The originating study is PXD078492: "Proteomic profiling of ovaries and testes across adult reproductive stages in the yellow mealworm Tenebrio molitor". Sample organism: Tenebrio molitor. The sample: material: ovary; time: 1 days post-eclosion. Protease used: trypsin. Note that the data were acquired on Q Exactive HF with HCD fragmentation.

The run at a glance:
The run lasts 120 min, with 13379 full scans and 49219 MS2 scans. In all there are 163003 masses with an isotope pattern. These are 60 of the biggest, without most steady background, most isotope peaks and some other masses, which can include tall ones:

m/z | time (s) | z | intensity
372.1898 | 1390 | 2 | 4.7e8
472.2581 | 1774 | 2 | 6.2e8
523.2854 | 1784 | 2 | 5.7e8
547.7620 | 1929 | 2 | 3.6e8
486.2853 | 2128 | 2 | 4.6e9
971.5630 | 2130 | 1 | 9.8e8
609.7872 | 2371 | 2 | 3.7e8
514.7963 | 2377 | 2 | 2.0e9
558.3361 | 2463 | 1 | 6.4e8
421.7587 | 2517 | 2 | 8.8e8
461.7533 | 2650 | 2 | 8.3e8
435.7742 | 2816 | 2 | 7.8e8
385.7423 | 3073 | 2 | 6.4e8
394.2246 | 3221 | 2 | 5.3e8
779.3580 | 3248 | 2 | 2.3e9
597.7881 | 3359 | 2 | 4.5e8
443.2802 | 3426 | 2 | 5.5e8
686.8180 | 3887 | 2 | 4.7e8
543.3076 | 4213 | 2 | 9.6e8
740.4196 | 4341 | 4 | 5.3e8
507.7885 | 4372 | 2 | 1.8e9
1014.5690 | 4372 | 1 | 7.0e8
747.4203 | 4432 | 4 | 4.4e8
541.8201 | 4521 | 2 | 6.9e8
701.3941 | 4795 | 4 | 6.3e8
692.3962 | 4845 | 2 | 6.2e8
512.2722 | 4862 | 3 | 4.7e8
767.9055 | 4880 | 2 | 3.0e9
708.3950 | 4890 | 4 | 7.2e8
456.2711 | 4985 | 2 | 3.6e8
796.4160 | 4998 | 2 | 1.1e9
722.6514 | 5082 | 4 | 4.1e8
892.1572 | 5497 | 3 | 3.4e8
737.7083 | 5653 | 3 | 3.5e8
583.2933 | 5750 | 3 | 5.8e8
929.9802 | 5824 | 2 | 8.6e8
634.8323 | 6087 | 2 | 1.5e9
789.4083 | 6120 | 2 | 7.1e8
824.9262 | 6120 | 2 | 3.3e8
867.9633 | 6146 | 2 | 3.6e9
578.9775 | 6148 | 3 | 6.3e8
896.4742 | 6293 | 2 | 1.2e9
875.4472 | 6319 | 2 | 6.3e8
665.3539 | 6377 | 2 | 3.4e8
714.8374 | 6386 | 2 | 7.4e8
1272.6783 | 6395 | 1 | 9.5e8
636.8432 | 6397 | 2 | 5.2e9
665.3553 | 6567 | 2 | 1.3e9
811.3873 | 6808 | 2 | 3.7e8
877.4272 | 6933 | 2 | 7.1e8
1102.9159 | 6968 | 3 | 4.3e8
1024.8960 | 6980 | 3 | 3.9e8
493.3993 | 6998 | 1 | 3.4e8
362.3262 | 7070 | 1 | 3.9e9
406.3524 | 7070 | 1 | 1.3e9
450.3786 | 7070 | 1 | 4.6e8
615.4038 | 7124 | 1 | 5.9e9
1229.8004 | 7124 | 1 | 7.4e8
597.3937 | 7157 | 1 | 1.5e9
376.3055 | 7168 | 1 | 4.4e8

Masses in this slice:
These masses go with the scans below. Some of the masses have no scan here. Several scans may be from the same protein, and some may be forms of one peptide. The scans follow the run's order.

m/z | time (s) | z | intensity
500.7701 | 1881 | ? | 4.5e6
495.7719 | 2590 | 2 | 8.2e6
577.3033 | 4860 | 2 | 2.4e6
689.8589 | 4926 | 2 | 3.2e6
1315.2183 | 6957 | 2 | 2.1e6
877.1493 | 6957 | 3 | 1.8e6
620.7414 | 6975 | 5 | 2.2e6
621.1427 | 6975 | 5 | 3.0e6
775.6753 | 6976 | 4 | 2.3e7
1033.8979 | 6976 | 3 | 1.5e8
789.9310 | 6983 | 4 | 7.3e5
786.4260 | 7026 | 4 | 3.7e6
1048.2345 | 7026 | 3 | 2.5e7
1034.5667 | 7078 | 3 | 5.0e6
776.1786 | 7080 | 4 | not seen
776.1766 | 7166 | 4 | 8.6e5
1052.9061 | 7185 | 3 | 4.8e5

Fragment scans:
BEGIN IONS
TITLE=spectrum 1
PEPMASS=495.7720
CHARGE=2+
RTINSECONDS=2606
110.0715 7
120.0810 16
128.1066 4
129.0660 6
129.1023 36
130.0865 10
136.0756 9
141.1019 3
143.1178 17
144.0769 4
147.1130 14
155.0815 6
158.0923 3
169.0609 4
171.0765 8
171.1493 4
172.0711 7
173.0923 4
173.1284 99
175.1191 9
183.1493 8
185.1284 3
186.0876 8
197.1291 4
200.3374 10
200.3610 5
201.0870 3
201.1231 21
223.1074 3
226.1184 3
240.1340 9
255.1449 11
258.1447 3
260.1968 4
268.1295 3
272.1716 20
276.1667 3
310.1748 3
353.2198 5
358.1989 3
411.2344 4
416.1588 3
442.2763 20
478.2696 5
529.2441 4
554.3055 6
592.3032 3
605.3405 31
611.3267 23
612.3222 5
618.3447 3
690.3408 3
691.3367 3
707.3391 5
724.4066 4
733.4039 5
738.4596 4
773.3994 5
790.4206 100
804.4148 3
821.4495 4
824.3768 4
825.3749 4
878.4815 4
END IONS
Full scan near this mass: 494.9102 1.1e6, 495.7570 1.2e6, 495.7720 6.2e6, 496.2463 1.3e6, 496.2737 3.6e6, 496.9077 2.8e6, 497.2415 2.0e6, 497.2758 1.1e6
Best hit: TVGQYGIPR [very strong, 99%]
Peak identities: 790.4206 y7 | 173.1284 a2 | 605.3405 y5 | 201.1231 b2 | 442.2763 y4 | 272.1716 y2 | 255.1449 y2-NH3 | 136.0756 Imm-Y | 175.1191 y1 | 240.1340 b3-H2O | 186.0876 internal-GQ | 733.4039 y6 | 773.3994 y7-NH3 | 158.0923 y1-NH3 | 258.1447 b3

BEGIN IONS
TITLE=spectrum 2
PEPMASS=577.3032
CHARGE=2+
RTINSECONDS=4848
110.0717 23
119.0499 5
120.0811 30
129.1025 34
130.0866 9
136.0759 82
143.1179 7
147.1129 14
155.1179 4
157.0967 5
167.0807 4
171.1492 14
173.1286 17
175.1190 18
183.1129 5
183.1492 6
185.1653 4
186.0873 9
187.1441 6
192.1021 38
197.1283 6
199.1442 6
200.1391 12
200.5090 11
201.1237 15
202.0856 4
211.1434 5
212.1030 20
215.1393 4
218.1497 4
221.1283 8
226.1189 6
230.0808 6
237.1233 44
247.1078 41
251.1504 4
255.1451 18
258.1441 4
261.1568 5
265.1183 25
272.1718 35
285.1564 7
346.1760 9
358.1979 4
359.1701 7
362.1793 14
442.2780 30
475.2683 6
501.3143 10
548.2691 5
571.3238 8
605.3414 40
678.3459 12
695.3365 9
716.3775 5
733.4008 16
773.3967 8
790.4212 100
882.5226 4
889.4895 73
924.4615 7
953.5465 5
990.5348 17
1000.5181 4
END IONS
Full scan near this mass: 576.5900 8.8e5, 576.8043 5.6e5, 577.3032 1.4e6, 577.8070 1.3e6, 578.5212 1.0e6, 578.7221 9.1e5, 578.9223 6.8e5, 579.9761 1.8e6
Compared with scan 1, the neutral mass is about 163.06 Da heavier. The peaks in common include scan 1's y1, y2, y4, y5, y6 and y7.
Best hit: YTVGQYGIPR [very strong, 99%]
Peak identities: 790.4212 y7 | 136.0759 Imm-Y | 889.4895 y8 | 237.1233 a2 | 247.1078 b2-H2O | 605.3414 y5 | 272.1718 y2 | 129.1025 internal-VG-CO | 442.2780 y4 | 265.1183 b2 | 255.1451 y2-NH3 | 175.1190 y1 | 990.5348 y9 | 173.1286 internal-TV-CO | 733.4008 y6 | 201.1237 internal-TV | 346.1760 b3-H2O | 186.0873 internal-GQ | 773.3967 y7-NH3 | 285.1564 internal-VGQ | 183.1492 internal-IP-CO | 716.3775 y6-NH3 | 157.0967 internal-VG | 183.1129 internal-TV-H2O | 211.1434 internal-IP | 258.1441 internal-TVG

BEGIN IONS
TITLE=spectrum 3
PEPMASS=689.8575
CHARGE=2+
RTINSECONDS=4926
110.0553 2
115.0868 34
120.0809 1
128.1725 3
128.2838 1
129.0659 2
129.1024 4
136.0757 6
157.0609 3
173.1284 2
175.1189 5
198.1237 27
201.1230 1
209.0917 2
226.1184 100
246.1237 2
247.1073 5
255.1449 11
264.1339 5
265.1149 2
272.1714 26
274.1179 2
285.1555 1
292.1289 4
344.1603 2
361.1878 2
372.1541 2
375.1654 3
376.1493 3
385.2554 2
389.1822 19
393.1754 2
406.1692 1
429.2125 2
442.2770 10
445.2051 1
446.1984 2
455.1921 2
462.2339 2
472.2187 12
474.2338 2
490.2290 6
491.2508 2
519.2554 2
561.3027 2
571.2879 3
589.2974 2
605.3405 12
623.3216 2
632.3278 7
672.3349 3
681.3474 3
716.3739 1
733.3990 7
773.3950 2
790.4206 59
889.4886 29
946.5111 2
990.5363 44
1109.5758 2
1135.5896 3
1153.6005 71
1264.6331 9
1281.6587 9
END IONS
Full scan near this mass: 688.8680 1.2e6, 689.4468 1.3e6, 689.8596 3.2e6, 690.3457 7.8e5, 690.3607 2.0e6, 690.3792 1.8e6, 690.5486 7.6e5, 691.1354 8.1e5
Compared with scan 2, this peptide measures about 225.11 Da heavier. Shared peaks include scan 2's y1, y2, y4, y5, y6, y7, y8 and y9. Moved by the same mass: that scan's b2 to 490.2290 (b4 here).
Best hit: PQYTVGQYGIPR [very strong, 99%]
Peak identities: 226.1184 b2 | 1153.6005 y10 | 790.4206 y7 | 990.5363 y9 | 889.4886 y8 | 198.1237 a2 | 272.1714 y2 | 389.1822 b3 | 472.2187 b4-H2O | 605.3405 y5 | 255.1449 y2-NH3 | 442.2770 y4 | 1281.6587 y11 | 1264.6331 y11-NH3 | 632.3278 y11-H2O^2 | 733.3990 y6 | 490.2290 b4 | 136.0757 Imm-Y | 175.1189 y1 | 264.1339 internal-QY-CO | 292.1289 internal-QY | 1135.5896 y10-H2O | 571.2879 b5-H2O | 681.3474 precursor-NH3^2 | 375.1654 internal-QYT-H2O | 385.2554 y3 | 773.3950 y7-NH3 | 361.1878 a3 | 393.1754 internal-QYT | 561.3027 a5 | 173.1284 internal-TV-CO | 372.1541 b3-NH3 | 589.2974 b5 | 462.2339 a4 | 209.0917 b2-NH3 | 406.1692 internal-GQYG | 201.1230 internal-TV | 285.1555 internal-VGQ | 716.3739 y6-NH3

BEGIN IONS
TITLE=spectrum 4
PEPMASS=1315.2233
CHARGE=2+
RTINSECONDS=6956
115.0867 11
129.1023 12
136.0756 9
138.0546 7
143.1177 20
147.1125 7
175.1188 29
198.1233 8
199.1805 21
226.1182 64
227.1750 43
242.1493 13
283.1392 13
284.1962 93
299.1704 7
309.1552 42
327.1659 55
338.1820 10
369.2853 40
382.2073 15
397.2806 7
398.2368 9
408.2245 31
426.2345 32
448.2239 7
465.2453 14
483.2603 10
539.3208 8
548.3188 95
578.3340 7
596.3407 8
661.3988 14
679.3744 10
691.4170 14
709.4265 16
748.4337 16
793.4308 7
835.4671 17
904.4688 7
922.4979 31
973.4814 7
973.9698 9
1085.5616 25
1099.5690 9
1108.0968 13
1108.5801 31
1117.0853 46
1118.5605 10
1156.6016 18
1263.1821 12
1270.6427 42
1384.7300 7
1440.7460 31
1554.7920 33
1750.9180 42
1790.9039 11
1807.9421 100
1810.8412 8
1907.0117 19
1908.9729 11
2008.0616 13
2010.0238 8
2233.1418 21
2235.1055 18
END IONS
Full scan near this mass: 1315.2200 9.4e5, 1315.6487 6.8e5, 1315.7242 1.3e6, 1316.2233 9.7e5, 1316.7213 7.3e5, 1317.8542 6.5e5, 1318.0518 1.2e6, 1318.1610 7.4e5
Best hit: LLGIPQTVGPVNGINAYSSSLPLYR [very strong, 99%]
Peak identities: 1807.9421 y17 | 548.3188 y4 | 284.1962 b3 | 226.1182 internal-PQ | 327.1659 internal-PQT | 1117.0853 y21^2 | 227.1750 b2 | 1270.6427 y11 | 309.1552 internal-PQT-H2O | 1750.9180 y16 | 369.2853 a4 | 1554.7920 y14 | 426.2345 internal-PQTV | 1108.5801 y21-NH3^2 | 1440.7460 y13 | 922.4979 y8 | 175.1188 y1 | 1085.5616 y9 | 2233.1418 y21 | 199.1805 a2 | 1907.0117 y18 | 1156.6016 y10 | 835.4671 y7 | 748.4337 y6 | 661.3988 y5 | 2008.0616 y19 | 1790.9039 y17-NH3 | 338.1820 y2 | 136.0756 Imm-Y | 198.1233 internal-PQ-CO | 397.2806 b4 | 904.4688 y17^2 | 299.1704 internal-INA

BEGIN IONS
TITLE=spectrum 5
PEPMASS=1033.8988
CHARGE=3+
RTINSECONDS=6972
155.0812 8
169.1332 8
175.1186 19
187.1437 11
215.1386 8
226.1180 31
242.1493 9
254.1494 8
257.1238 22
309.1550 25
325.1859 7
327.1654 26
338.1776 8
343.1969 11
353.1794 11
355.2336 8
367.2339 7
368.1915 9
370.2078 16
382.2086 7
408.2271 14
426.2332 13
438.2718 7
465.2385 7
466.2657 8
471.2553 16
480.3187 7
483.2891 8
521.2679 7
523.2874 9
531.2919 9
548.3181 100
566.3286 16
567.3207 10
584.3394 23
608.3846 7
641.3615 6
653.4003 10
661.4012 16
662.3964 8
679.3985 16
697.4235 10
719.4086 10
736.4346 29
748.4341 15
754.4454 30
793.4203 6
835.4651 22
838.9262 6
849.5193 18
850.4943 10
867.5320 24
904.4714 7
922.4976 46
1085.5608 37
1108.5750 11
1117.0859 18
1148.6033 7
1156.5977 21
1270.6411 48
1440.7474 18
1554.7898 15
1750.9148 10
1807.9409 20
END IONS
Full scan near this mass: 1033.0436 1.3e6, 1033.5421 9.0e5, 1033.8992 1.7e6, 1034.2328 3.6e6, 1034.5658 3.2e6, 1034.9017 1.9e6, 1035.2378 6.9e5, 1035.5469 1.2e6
Relative to scan 4, this peptide measures about 470.24 Da heavier. The peaks in common include that scan's y10, y11, y13, y14, y16, y17, y17^2 and y21^2. Shifted by that mass: scan 4's b2 to 697.4235 (b6 here), b3 to 754.4454 (b7 here), b4 to 867.5320 (b8 here).
Best hit: TIQQLLGIPQTVGPVNGINAYSSSLPLYR [very strong, 99%]
Peak identities: 548.3181 y4 | 1270.6411 y11 | 922.4976 y8 | 1085.5608 y9 | 226.1180 internal-PQ | 754.4454 b7 | 736.4346 b7-H2O | 327.1654 internal-PQT | 309.1550 internal-PQT-H2O | 867.5320 b8 | 584.3394 b5 | 835.4651 y7 | 257.1238 internal-QQ | 1156.5977 y10 | 1807.9409 y17 | 175.1186 y1 | 1117.0859 y21^2 | 1440.7474 y13 | 849.5193 b8-H2O | 661.4012 y5 | 566.3286 b5-H2O | 471.2553 b4 | 370.2078 internal-IQQ | 1554.7898 y14 | 748.4341 y6 | 426.2332 internal-PQTV | 1108.5750 y21-NH3^2 | 343.1969 b3 | 187.1437 a2 | 1750.9148 y16 | 850.4943 b8-NH3 | 697.4235 b6 | 242.1493 internal-IQ | 531.2919 y4-NH3 | 368.1915 internal-GPVN | 338.1776 y2 | 355.2336 internal-QLL | 215.1386 b2 | 483.2891 internal-IQQL | 155.0812 internal-GP | 254.1494 internal-VGP | 904.4714 y17^2 | 325.1859 b3-H2O

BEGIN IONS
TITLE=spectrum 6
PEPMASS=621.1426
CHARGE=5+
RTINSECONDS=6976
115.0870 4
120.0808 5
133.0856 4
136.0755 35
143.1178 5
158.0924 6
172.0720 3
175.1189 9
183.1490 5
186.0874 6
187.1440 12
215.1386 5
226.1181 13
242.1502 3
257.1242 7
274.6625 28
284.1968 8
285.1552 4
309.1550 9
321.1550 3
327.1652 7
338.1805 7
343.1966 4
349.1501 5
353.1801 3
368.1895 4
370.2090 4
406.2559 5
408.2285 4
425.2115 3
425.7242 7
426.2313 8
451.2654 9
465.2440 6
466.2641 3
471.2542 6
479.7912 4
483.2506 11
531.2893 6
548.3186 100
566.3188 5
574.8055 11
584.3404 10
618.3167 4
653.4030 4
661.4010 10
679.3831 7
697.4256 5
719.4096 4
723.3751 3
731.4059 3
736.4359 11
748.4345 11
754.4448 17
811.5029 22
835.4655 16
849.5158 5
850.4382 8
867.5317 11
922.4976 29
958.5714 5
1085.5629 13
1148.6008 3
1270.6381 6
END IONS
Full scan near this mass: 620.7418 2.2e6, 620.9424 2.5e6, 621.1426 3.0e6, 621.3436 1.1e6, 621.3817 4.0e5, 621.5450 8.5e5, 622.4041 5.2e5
Best hit: TIQQLLGIPQTVGPVNGINAYSSSLPLYR picked at isotope +2 [weak, 60%]; else TIQQLLGIPQTVGPVN(deam)GINAYSSSLPLYR picked at isotope +1 [very weak, 35%]
The 1 Da shift has two readings: isotope or deamidation.
Peak identities under the best match: 548.3186 y4 | 136.0755 Imm-Y | 922.4976 y8 | 274.6625 y4^2 | 754.4448 b7 | 835.4655 y7 | 226.1181 internal-PQ | 1085.5629 y9 | 187.1440 a2 | 736.4359 b7-H2O | 748.4345 y6 | 867.5317 b8 | 661.4010 y5 | 584.3404 b5 | 175.1189 y1 | 309.1550 internal-PQT-H2O | 451.2654 y3 | 284.1968 internal-LLG | 426.2313 internal-PQTV | 327.1652 internal-PQT | 338.1805 y2 | 257.1242 internal-QQ | 158.0924 y1-NH3 | 471.2542 b4 | 1270.6381 y11 | 186.0874 internal-NA | 531.2893 y4-NH3 | 215.1386 b2 | 349.1501 internal-NAY | 849.5158 b8-H2O | 697.4256 b6 | 285.1552 internal-NGI | 370.2090 internal-IQQ | 343.1966 b3 | 368.1895 internal-GPVN | 321.1550 y2-NH3 | 172.0720 internal-NG | 242.1502 internal-IQ | 731.4059 y6-NH3

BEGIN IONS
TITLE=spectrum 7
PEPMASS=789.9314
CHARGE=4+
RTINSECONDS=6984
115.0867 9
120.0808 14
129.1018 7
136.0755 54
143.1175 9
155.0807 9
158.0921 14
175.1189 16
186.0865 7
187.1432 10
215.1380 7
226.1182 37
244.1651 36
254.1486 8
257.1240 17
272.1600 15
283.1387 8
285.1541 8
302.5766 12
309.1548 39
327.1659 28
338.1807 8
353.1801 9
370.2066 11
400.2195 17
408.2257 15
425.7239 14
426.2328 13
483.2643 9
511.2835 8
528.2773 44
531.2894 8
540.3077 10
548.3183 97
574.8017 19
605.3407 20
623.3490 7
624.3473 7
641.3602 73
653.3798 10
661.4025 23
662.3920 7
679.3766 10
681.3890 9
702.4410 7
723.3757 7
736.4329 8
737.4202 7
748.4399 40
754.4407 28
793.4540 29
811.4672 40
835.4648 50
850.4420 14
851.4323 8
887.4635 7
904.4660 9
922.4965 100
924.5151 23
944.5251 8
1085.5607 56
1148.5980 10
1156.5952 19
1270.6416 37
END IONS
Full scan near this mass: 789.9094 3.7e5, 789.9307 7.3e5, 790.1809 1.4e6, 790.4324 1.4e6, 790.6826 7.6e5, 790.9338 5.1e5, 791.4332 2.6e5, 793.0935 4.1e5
Relative to scan 5, the neutral mass is about 57.02 Da heavier. Recurring here: scan 5's y5, y6, y7, y8, y9, y10, y11 and y17^2. Shifted by that mass: scan 5's b2 to 272.1600, b3 to 400.2195, b4 to 528.2773, b5 to 641.3602, b6 to 754.4407.
Best hit: (cam)-TIQQLLGIPQTVGPVNGINAYSSSLPLYR [moderate, 75%]
Peak identities: 922.4965 y8 | 548.3183 y4 | 641.3602 b5 | 1085.5607 y9 | 136.0755 Imm-Y | 835.4648 y7 | 528.2773 b4 | 748.4399 y6 | 811.4672 b7 | 309.1548 internal-PQT-H2O | 1270.6416 y11 | 226.1182 internal-PQ | 244.1651 a2 | 793.4540 b7-H2O | 754.4407 b6 | 327.1659 internal-PQT | 661.4025 y5 | 1156.5952 y10 | 400.2195 b3 | 257.1240 internal-QQ | 175.1189 y1 | 272.1600 b2 | 158.0921 y1-NH3 | 426.2328 internal-PQTV | 370.2066 internal-IQQ | 155.0807 internal-GP | 904.4660 y17^2 | 338.1807 y2 | 736.4329 b6-H2O | 285.1541 internal-NGI | 531.2894 y4-NH3 | 254.1486 b2-H2O | 737.4202 b6-NH3 | 186.0865 internal-NA | 623.3490 b5-H2O

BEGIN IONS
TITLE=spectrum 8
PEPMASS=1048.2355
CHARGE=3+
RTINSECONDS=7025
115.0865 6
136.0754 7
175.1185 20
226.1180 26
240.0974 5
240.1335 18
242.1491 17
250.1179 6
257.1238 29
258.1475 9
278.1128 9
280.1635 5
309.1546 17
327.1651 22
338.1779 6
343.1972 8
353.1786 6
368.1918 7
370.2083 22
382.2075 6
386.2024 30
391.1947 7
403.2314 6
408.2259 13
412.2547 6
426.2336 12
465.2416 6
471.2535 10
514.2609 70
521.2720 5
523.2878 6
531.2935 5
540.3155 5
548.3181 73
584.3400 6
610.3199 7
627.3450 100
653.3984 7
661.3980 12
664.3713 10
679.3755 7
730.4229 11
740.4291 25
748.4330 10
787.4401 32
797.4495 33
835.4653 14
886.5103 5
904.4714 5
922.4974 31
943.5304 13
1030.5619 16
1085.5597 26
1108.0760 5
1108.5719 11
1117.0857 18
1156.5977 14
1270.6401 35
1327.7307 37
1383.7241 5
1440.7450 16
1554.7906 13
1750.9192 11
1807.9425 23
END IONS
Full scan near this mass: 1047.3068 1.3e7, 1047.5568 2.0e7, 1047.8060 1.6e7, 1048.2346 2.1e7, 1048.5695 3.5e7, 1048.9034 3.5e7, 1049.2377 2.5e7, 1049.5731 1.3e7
Compared with scan 5, the neutral mass is about 43.01 Da heavier. Recurring here: that scan's y10, y11, y13, y14, y16, y17, y17^2 and y21^2. Moved by the same mass: scan 5's b2 to 258.1475, b3 to 386.2024, b4 to 514.2609, b5 to 627.3450, b6 to 740.4291.
Best hit: (carb)-TIQQLLGIPQTVGPVNGINAYSSSLPLYR [strong, 90%]
Peak identities: 627.3450 b5 | 548.3181 y4 | 514.2609 b4 | 1270.6401 y11 | 797.4495 b7 | 922.4974 y8 | 386.2024 b3 | 257.1238 internal-QQ | 1085.5597 y9 | 226.1180 internal-PQ | 740.4291 b6 | 1807.9425 y17 | 327.1651 internal-PQT | 370.2083 internal-IQQ | 175.1185 y1 | 1117.0857 y21^2 | 240.1335 b2-H2O | 242.1491 internal-IQ | 309.1546 internal-PQT-H2O | 1440.7450 y13 | 1156.5977 y10 | 835.4653 y7 | 1554.7906 y14 | 426.2336 internal-PQTV | 661.3980 y5 | 1750.9192 y16 | 1108.5719 y21-NH3^2 | 730.4229 y6-H2O | 748.4330 y6 | 258.1475 b2 | 610.3199 b5-NH3 | 136.0754 Imm-Y | 368.1918 b3-H2O | 412.2547 internal-QLLG | 338.1779 y2 | 1383.7241 y12 | 904.4714 y17^2 | 1108.0760 y21-H2O^2 | 531.2935 y4-NH3

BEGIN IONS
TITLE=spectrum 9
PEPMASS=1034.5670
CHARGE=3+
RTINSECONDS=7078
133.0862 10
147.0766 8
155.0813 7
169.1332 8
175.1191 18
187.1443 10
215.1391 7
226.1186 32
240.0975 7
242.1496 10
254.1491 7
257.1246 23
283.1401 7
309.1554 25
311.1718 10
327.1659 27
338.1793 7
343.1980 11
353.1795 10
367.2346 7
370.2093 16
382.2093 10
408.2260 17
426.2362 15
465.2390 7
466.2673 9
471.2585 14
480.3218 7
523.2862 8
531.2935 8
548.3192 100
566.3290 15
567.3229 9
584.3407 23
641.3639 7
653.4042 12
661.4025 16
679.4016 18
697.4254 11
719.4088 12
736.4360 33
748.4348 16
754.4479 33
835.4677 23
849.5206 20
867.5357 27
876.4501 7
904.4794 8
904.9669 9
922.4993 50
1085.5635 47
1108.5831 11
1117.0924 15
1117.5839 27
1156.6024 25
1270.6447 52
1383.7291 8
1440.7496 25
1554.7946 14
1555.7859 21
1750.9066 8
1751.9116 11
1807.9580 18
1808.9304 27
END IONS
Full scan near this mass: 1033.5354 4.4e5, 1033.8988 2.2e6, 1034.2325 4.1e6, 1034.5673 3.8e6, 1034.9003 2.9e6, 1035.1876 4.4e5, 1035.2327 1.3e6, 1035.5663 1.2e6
Best hit: TIQQLLGIPQTVGPVN(deam)GINAYSSSLPLYR picked at isotope +1 [moderate, 75%]; else TIQQLLGIPQTVGPVNGINAYSSSLPLYR picked at isotope +2 [very weak, 15%]
The 1 Da shift has two readings: isotope or deamidation.
Peak identities under the best match: 548.3192 y4 | 1270.6447 y11 | 922.4993 y8 | 1085.5635 y9 | 736.4360 b7-H2O | 754.4479 b7 | 226.1186 internal-PQ | 327.1659 internal-PQT | 867.5357 b8 | 1808.9304 y17 | 1117.5839 y21^2 | 309.1554 internal-PQT-H2O | 1156.6024 y10 | 1440.7496 y13 | 584.3407 b5 | 835.4677 y7 | 257.1246 internal-QQ | 1555.7859 y14 | 849.5206 b8-H2O | 175.1191 y1 | 748.4348 y6 | 370.2093 internal-IQQ | 661.4025 y5 | 566.3290 b5-H2O | 426.2362 internal-PQTV | 471.2585 b4 | 697.4254 b6 | 1751.9116 y16 | 343.1980 b3 | 242.1496 internal-IQ | 187.1443 a2 | 904.9669 y17^2 | 1383.7291 y12 | 531.2935 y4-NH3 | 155.0813 internal-GP | 876.4501 y16^2 | 254.1491 internal-VGP | 338.1793 y2 | 215.1391 b2

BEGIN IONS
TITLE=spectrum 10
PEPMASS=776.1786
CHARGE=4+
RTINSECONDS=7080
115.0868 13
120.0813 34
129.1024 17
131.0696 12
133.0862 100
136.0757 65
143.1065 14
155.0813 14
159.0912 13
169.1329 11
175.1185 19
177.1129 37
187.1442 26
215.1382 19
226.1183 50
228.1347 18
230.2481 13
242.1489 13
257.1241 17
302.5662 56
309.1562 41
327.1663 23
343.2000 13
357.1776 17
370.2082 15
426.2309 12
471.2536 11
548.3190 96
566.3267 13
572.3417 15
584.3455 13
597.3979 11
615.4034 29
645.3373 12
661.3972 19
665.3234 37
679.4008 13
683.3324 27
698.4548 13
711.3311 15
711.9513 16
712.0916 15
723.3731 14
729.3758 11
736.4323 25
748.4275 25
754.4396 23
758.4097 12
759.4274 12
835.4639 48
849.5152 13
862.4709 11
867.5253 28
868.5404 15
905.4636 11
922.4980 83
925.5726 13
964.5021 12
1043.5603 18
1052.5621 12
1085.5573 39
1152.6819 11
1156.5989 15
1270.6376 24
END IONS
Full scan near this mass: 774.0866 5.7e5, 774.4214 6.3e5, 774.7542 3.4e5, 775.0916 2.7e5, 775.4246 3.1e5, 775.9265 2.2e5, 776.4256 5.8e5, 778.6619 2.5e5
Best hit: TIQQLLGIPQTVGPVNGINAYSSSLPLYR picked at isotope +2 [strong, 95%]
Peak identities: 548.3190 y4 | 922.4980 y8 | 136.0757 Imm-Y | 226.1183 internal-PQ | 835.4639 y7 | 309.1562 internal-PQT-H2O | 1085.5573 y9 | 867.5253 b8 | 187.1442 a2 | 748.4275 y6 | 736.4323 b7-H2O | 1270.6376 y11 | 754.4396 b7 | 327.1663 internal-PQT | 215.1382 b2 | 175.1185 y1 | 661.3972 y5 | 228.1347 internal-IN | 257.1241 internal-QQ | 1156.5989 y10 | 370.2082 internal-IQQ | 155.0813 internal-GP | 584.3455 b5 | 242.1489 internal-IQ | 566.3267 b5-H2O | 343.2000 b3 | 679.4008 b6-H2O | 849.5152 b8-H2O | 426.2309 internal-PQTV | 471.2536 b4 | 905.4636 y8-NH3

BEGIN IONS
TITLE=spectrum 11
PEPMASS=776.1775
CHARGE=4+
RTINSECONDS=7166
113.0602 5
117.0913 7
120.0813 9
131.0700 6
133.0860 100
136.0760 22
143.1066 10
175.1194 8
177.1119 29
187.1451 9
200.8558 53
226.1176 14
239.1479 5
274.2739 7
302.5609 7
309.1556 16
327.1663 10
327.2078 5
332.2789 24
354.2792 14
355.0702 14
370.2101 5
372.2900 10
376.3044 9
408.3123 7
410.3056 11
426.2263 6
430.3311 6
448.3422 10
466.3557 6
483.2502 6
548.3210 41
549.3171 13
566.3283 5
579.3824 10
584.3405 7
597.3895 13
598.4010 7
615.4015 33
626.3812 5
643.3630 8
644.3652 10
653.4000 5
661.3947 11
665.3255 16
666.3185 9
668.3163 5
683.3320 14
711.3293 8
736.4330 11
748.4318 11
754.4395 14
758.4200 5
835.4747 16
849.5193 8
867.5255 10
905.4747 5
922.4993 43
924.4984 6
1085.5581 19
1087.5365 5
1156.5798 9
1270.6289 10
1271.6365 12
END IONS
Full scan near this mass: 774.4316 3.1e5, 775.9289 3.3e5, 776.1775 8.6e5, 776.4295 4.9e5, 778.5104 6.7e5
Best hit: TIQQLLGIPQTVGPVNGINAYSSSLPLYR picked at isotope +2 [moderate, 80%]; else TIQQLLGIPQTVGPVN(deam)GINAYSSSLPLYR picked at isotope +1 [very weak, 5%]
The 1 Da shift has two readings: isotope or deamidation.
Peak identities under the best match: 922.4993 y8 | 548.3210 y4 | 136.0760 Imm-Y | 1085.5581 y9 | 835.4747 y7 | 309.1556 internal-PQT-H2O | 754.4395 b7 | 1271.6365 y11 isotope | 748.4318 y6 | 736.4330 b7-H2O | 661.3947 y5 | 1270.6289 y11 | 644.3652 y5-NH3 | 867.5255 b8 | 327.1663 internal-PQT | 1156.5798 y10 | 187.1451 a2 | 849.5193 b8-H2O | 175.1194 y1 | 584.3405 b5 | 566.3283 b5-H2O | 905.4747 y8-NH3

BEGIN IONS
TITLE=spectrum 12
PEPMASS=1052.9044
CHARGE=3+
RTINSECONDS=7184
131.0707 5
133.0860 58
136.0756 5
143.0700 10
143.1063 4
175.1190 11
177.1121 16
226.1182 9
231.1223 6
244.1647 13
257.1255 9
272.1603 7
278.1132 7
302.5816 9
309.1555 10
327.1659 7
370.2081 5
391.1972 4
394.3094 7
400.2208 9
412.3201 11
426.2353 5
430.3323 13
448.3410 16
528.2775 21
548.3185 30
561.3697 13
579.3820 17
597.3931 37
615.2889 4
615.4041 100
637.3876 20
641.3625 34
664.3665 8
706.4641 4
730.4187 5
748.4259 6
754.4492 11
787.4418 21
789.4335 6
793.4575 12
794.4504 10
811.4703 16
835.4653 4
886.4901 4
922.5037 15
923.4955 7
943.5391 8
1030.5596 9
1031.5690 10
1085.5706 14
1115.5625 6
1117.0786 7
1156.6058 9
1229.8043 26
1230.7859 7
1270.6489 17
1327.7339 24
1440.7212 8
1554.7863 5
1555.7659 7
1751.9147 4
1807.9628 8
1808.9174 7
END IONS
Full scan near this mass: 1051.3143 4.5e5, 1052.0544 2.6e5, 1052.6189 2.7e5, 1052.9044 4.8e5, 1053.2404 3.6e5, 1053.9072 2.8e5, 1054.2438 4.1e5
Relative to scan 5, this peptide measures about 57.02 Da heavier. Shared peaks include scan 5's y8, y9, y10, y11, y13, y14, y17 and y21^2. Moved by the same mass: that scan's b2 to 272.1603, b3 to 400.2208, b4 to 528.2775, b5 to 641.3625, b6 to 754.4492.
Best hit: (cam)-TIQQLLGIPQTVGPVNGINAYSSSLPLYR [moderate, 70%]
Peak identities: 641.3625 b5 | 548.3185 y4 | 528.2775 b4 | 1270.6489 y11 | 811.4703 b7 | 922.5037 y8 | 1085.5706 y9 | 244.1647 a2 | 793.4575 b7-H2O | 175.1190 y1 | 754.4492 b6 | 794.4504 b7-NH3 | 309.1555 internal-PQT-H2O | 400.2208 b3 | 1156.6058 y10 | 1440.7212 y13 | 1807.9628 y17 | 1117.0786 y21^2 | 272.1603 b2 | 327.1659 internal-PQT | 748.4259 y6 | 136.0756 Imm-Y | 1554.7863 y14 | 730.4187 y6-H2O | 370.2081 internal-IQQ | 426.2353 internal-PQTV | 835.4653 y7

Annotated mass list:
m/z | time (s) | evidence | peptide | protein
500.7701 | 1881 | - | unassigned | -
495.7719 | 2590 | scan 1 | TVGQYGIPR | enp-2
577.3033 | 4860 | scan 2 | YTVGQYGIPR | enp-2
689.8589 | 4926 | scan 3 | PQYTVGQYGIPR | enp-2
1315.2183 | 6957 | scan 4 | LLGIPQTVGPVNGINAYSSSLPLYR | enp-2
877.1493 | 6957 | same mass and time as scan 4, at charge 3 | LLGIPQTVGPVNGINAYSSSLPLYR | enp-2
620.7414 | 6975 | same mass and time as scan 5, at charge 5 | TIQQLLGIPQTVGPVNGINAYSSSLPLYR | enp-2
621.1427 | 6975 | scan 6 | TIQQLLGIPQTVGPVNGINAYSSSLPLYR picked at isotope +2 (uncertain) | enp-2
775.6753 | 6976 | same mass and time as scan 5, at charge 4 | TIQQLLGIPQTVGPVNGINAYSSSLPLYR | enp-2
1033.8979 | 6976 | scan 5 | TIQQLLGIPQTVGPVNGINAYSSSLPLYR | enp-2
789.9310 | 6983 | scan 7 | (cam)-TIQQLLGIPQTVGPVNGINAYSSSLPLYR (uncertain) | enp-2, if the peptide is right
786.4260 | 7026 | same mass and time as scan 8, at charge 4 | (carb)-TIQQLLGIPQTVGPVNGINAYSSSLPLYR | enp-2
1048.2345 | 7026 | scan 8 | (carb)-TIQQLLGIPQTVGPVNGINAYSSSLPLYR | enp-2
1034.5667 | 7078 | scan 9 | TIQQLLGIPQTVGPVN(deam)GINAYSSSLPLYR picked at isotope +1 (uncertain) | enp-2
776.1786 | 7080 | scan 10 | TIQQLLGIPQTVGPVNGINAYSSSLPLYR picked at isotope +2 | enp-2
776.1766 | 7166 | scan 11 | TIQQLLGIPQTVGPVNGINAYSSSLPLYR picked at isotope +2 (uncertain) | enp-2
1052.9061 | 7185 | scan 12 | (cam)-TIQQLLGIPQTVGPVNGINAYSSSLPLYR (uncertain) | enp-2, if the peptide is right

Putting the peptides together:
- Scans 1, 2, 3, 4, 5, 6, 8, 9, 10 and 11: 5 peptides of 56 kDa early-staged encapsulation-inducing protein (enp-2, Q9Y1W6). These scans cover residues 509-549 of its 579 residues. Scans 7 and 12 may belong here too.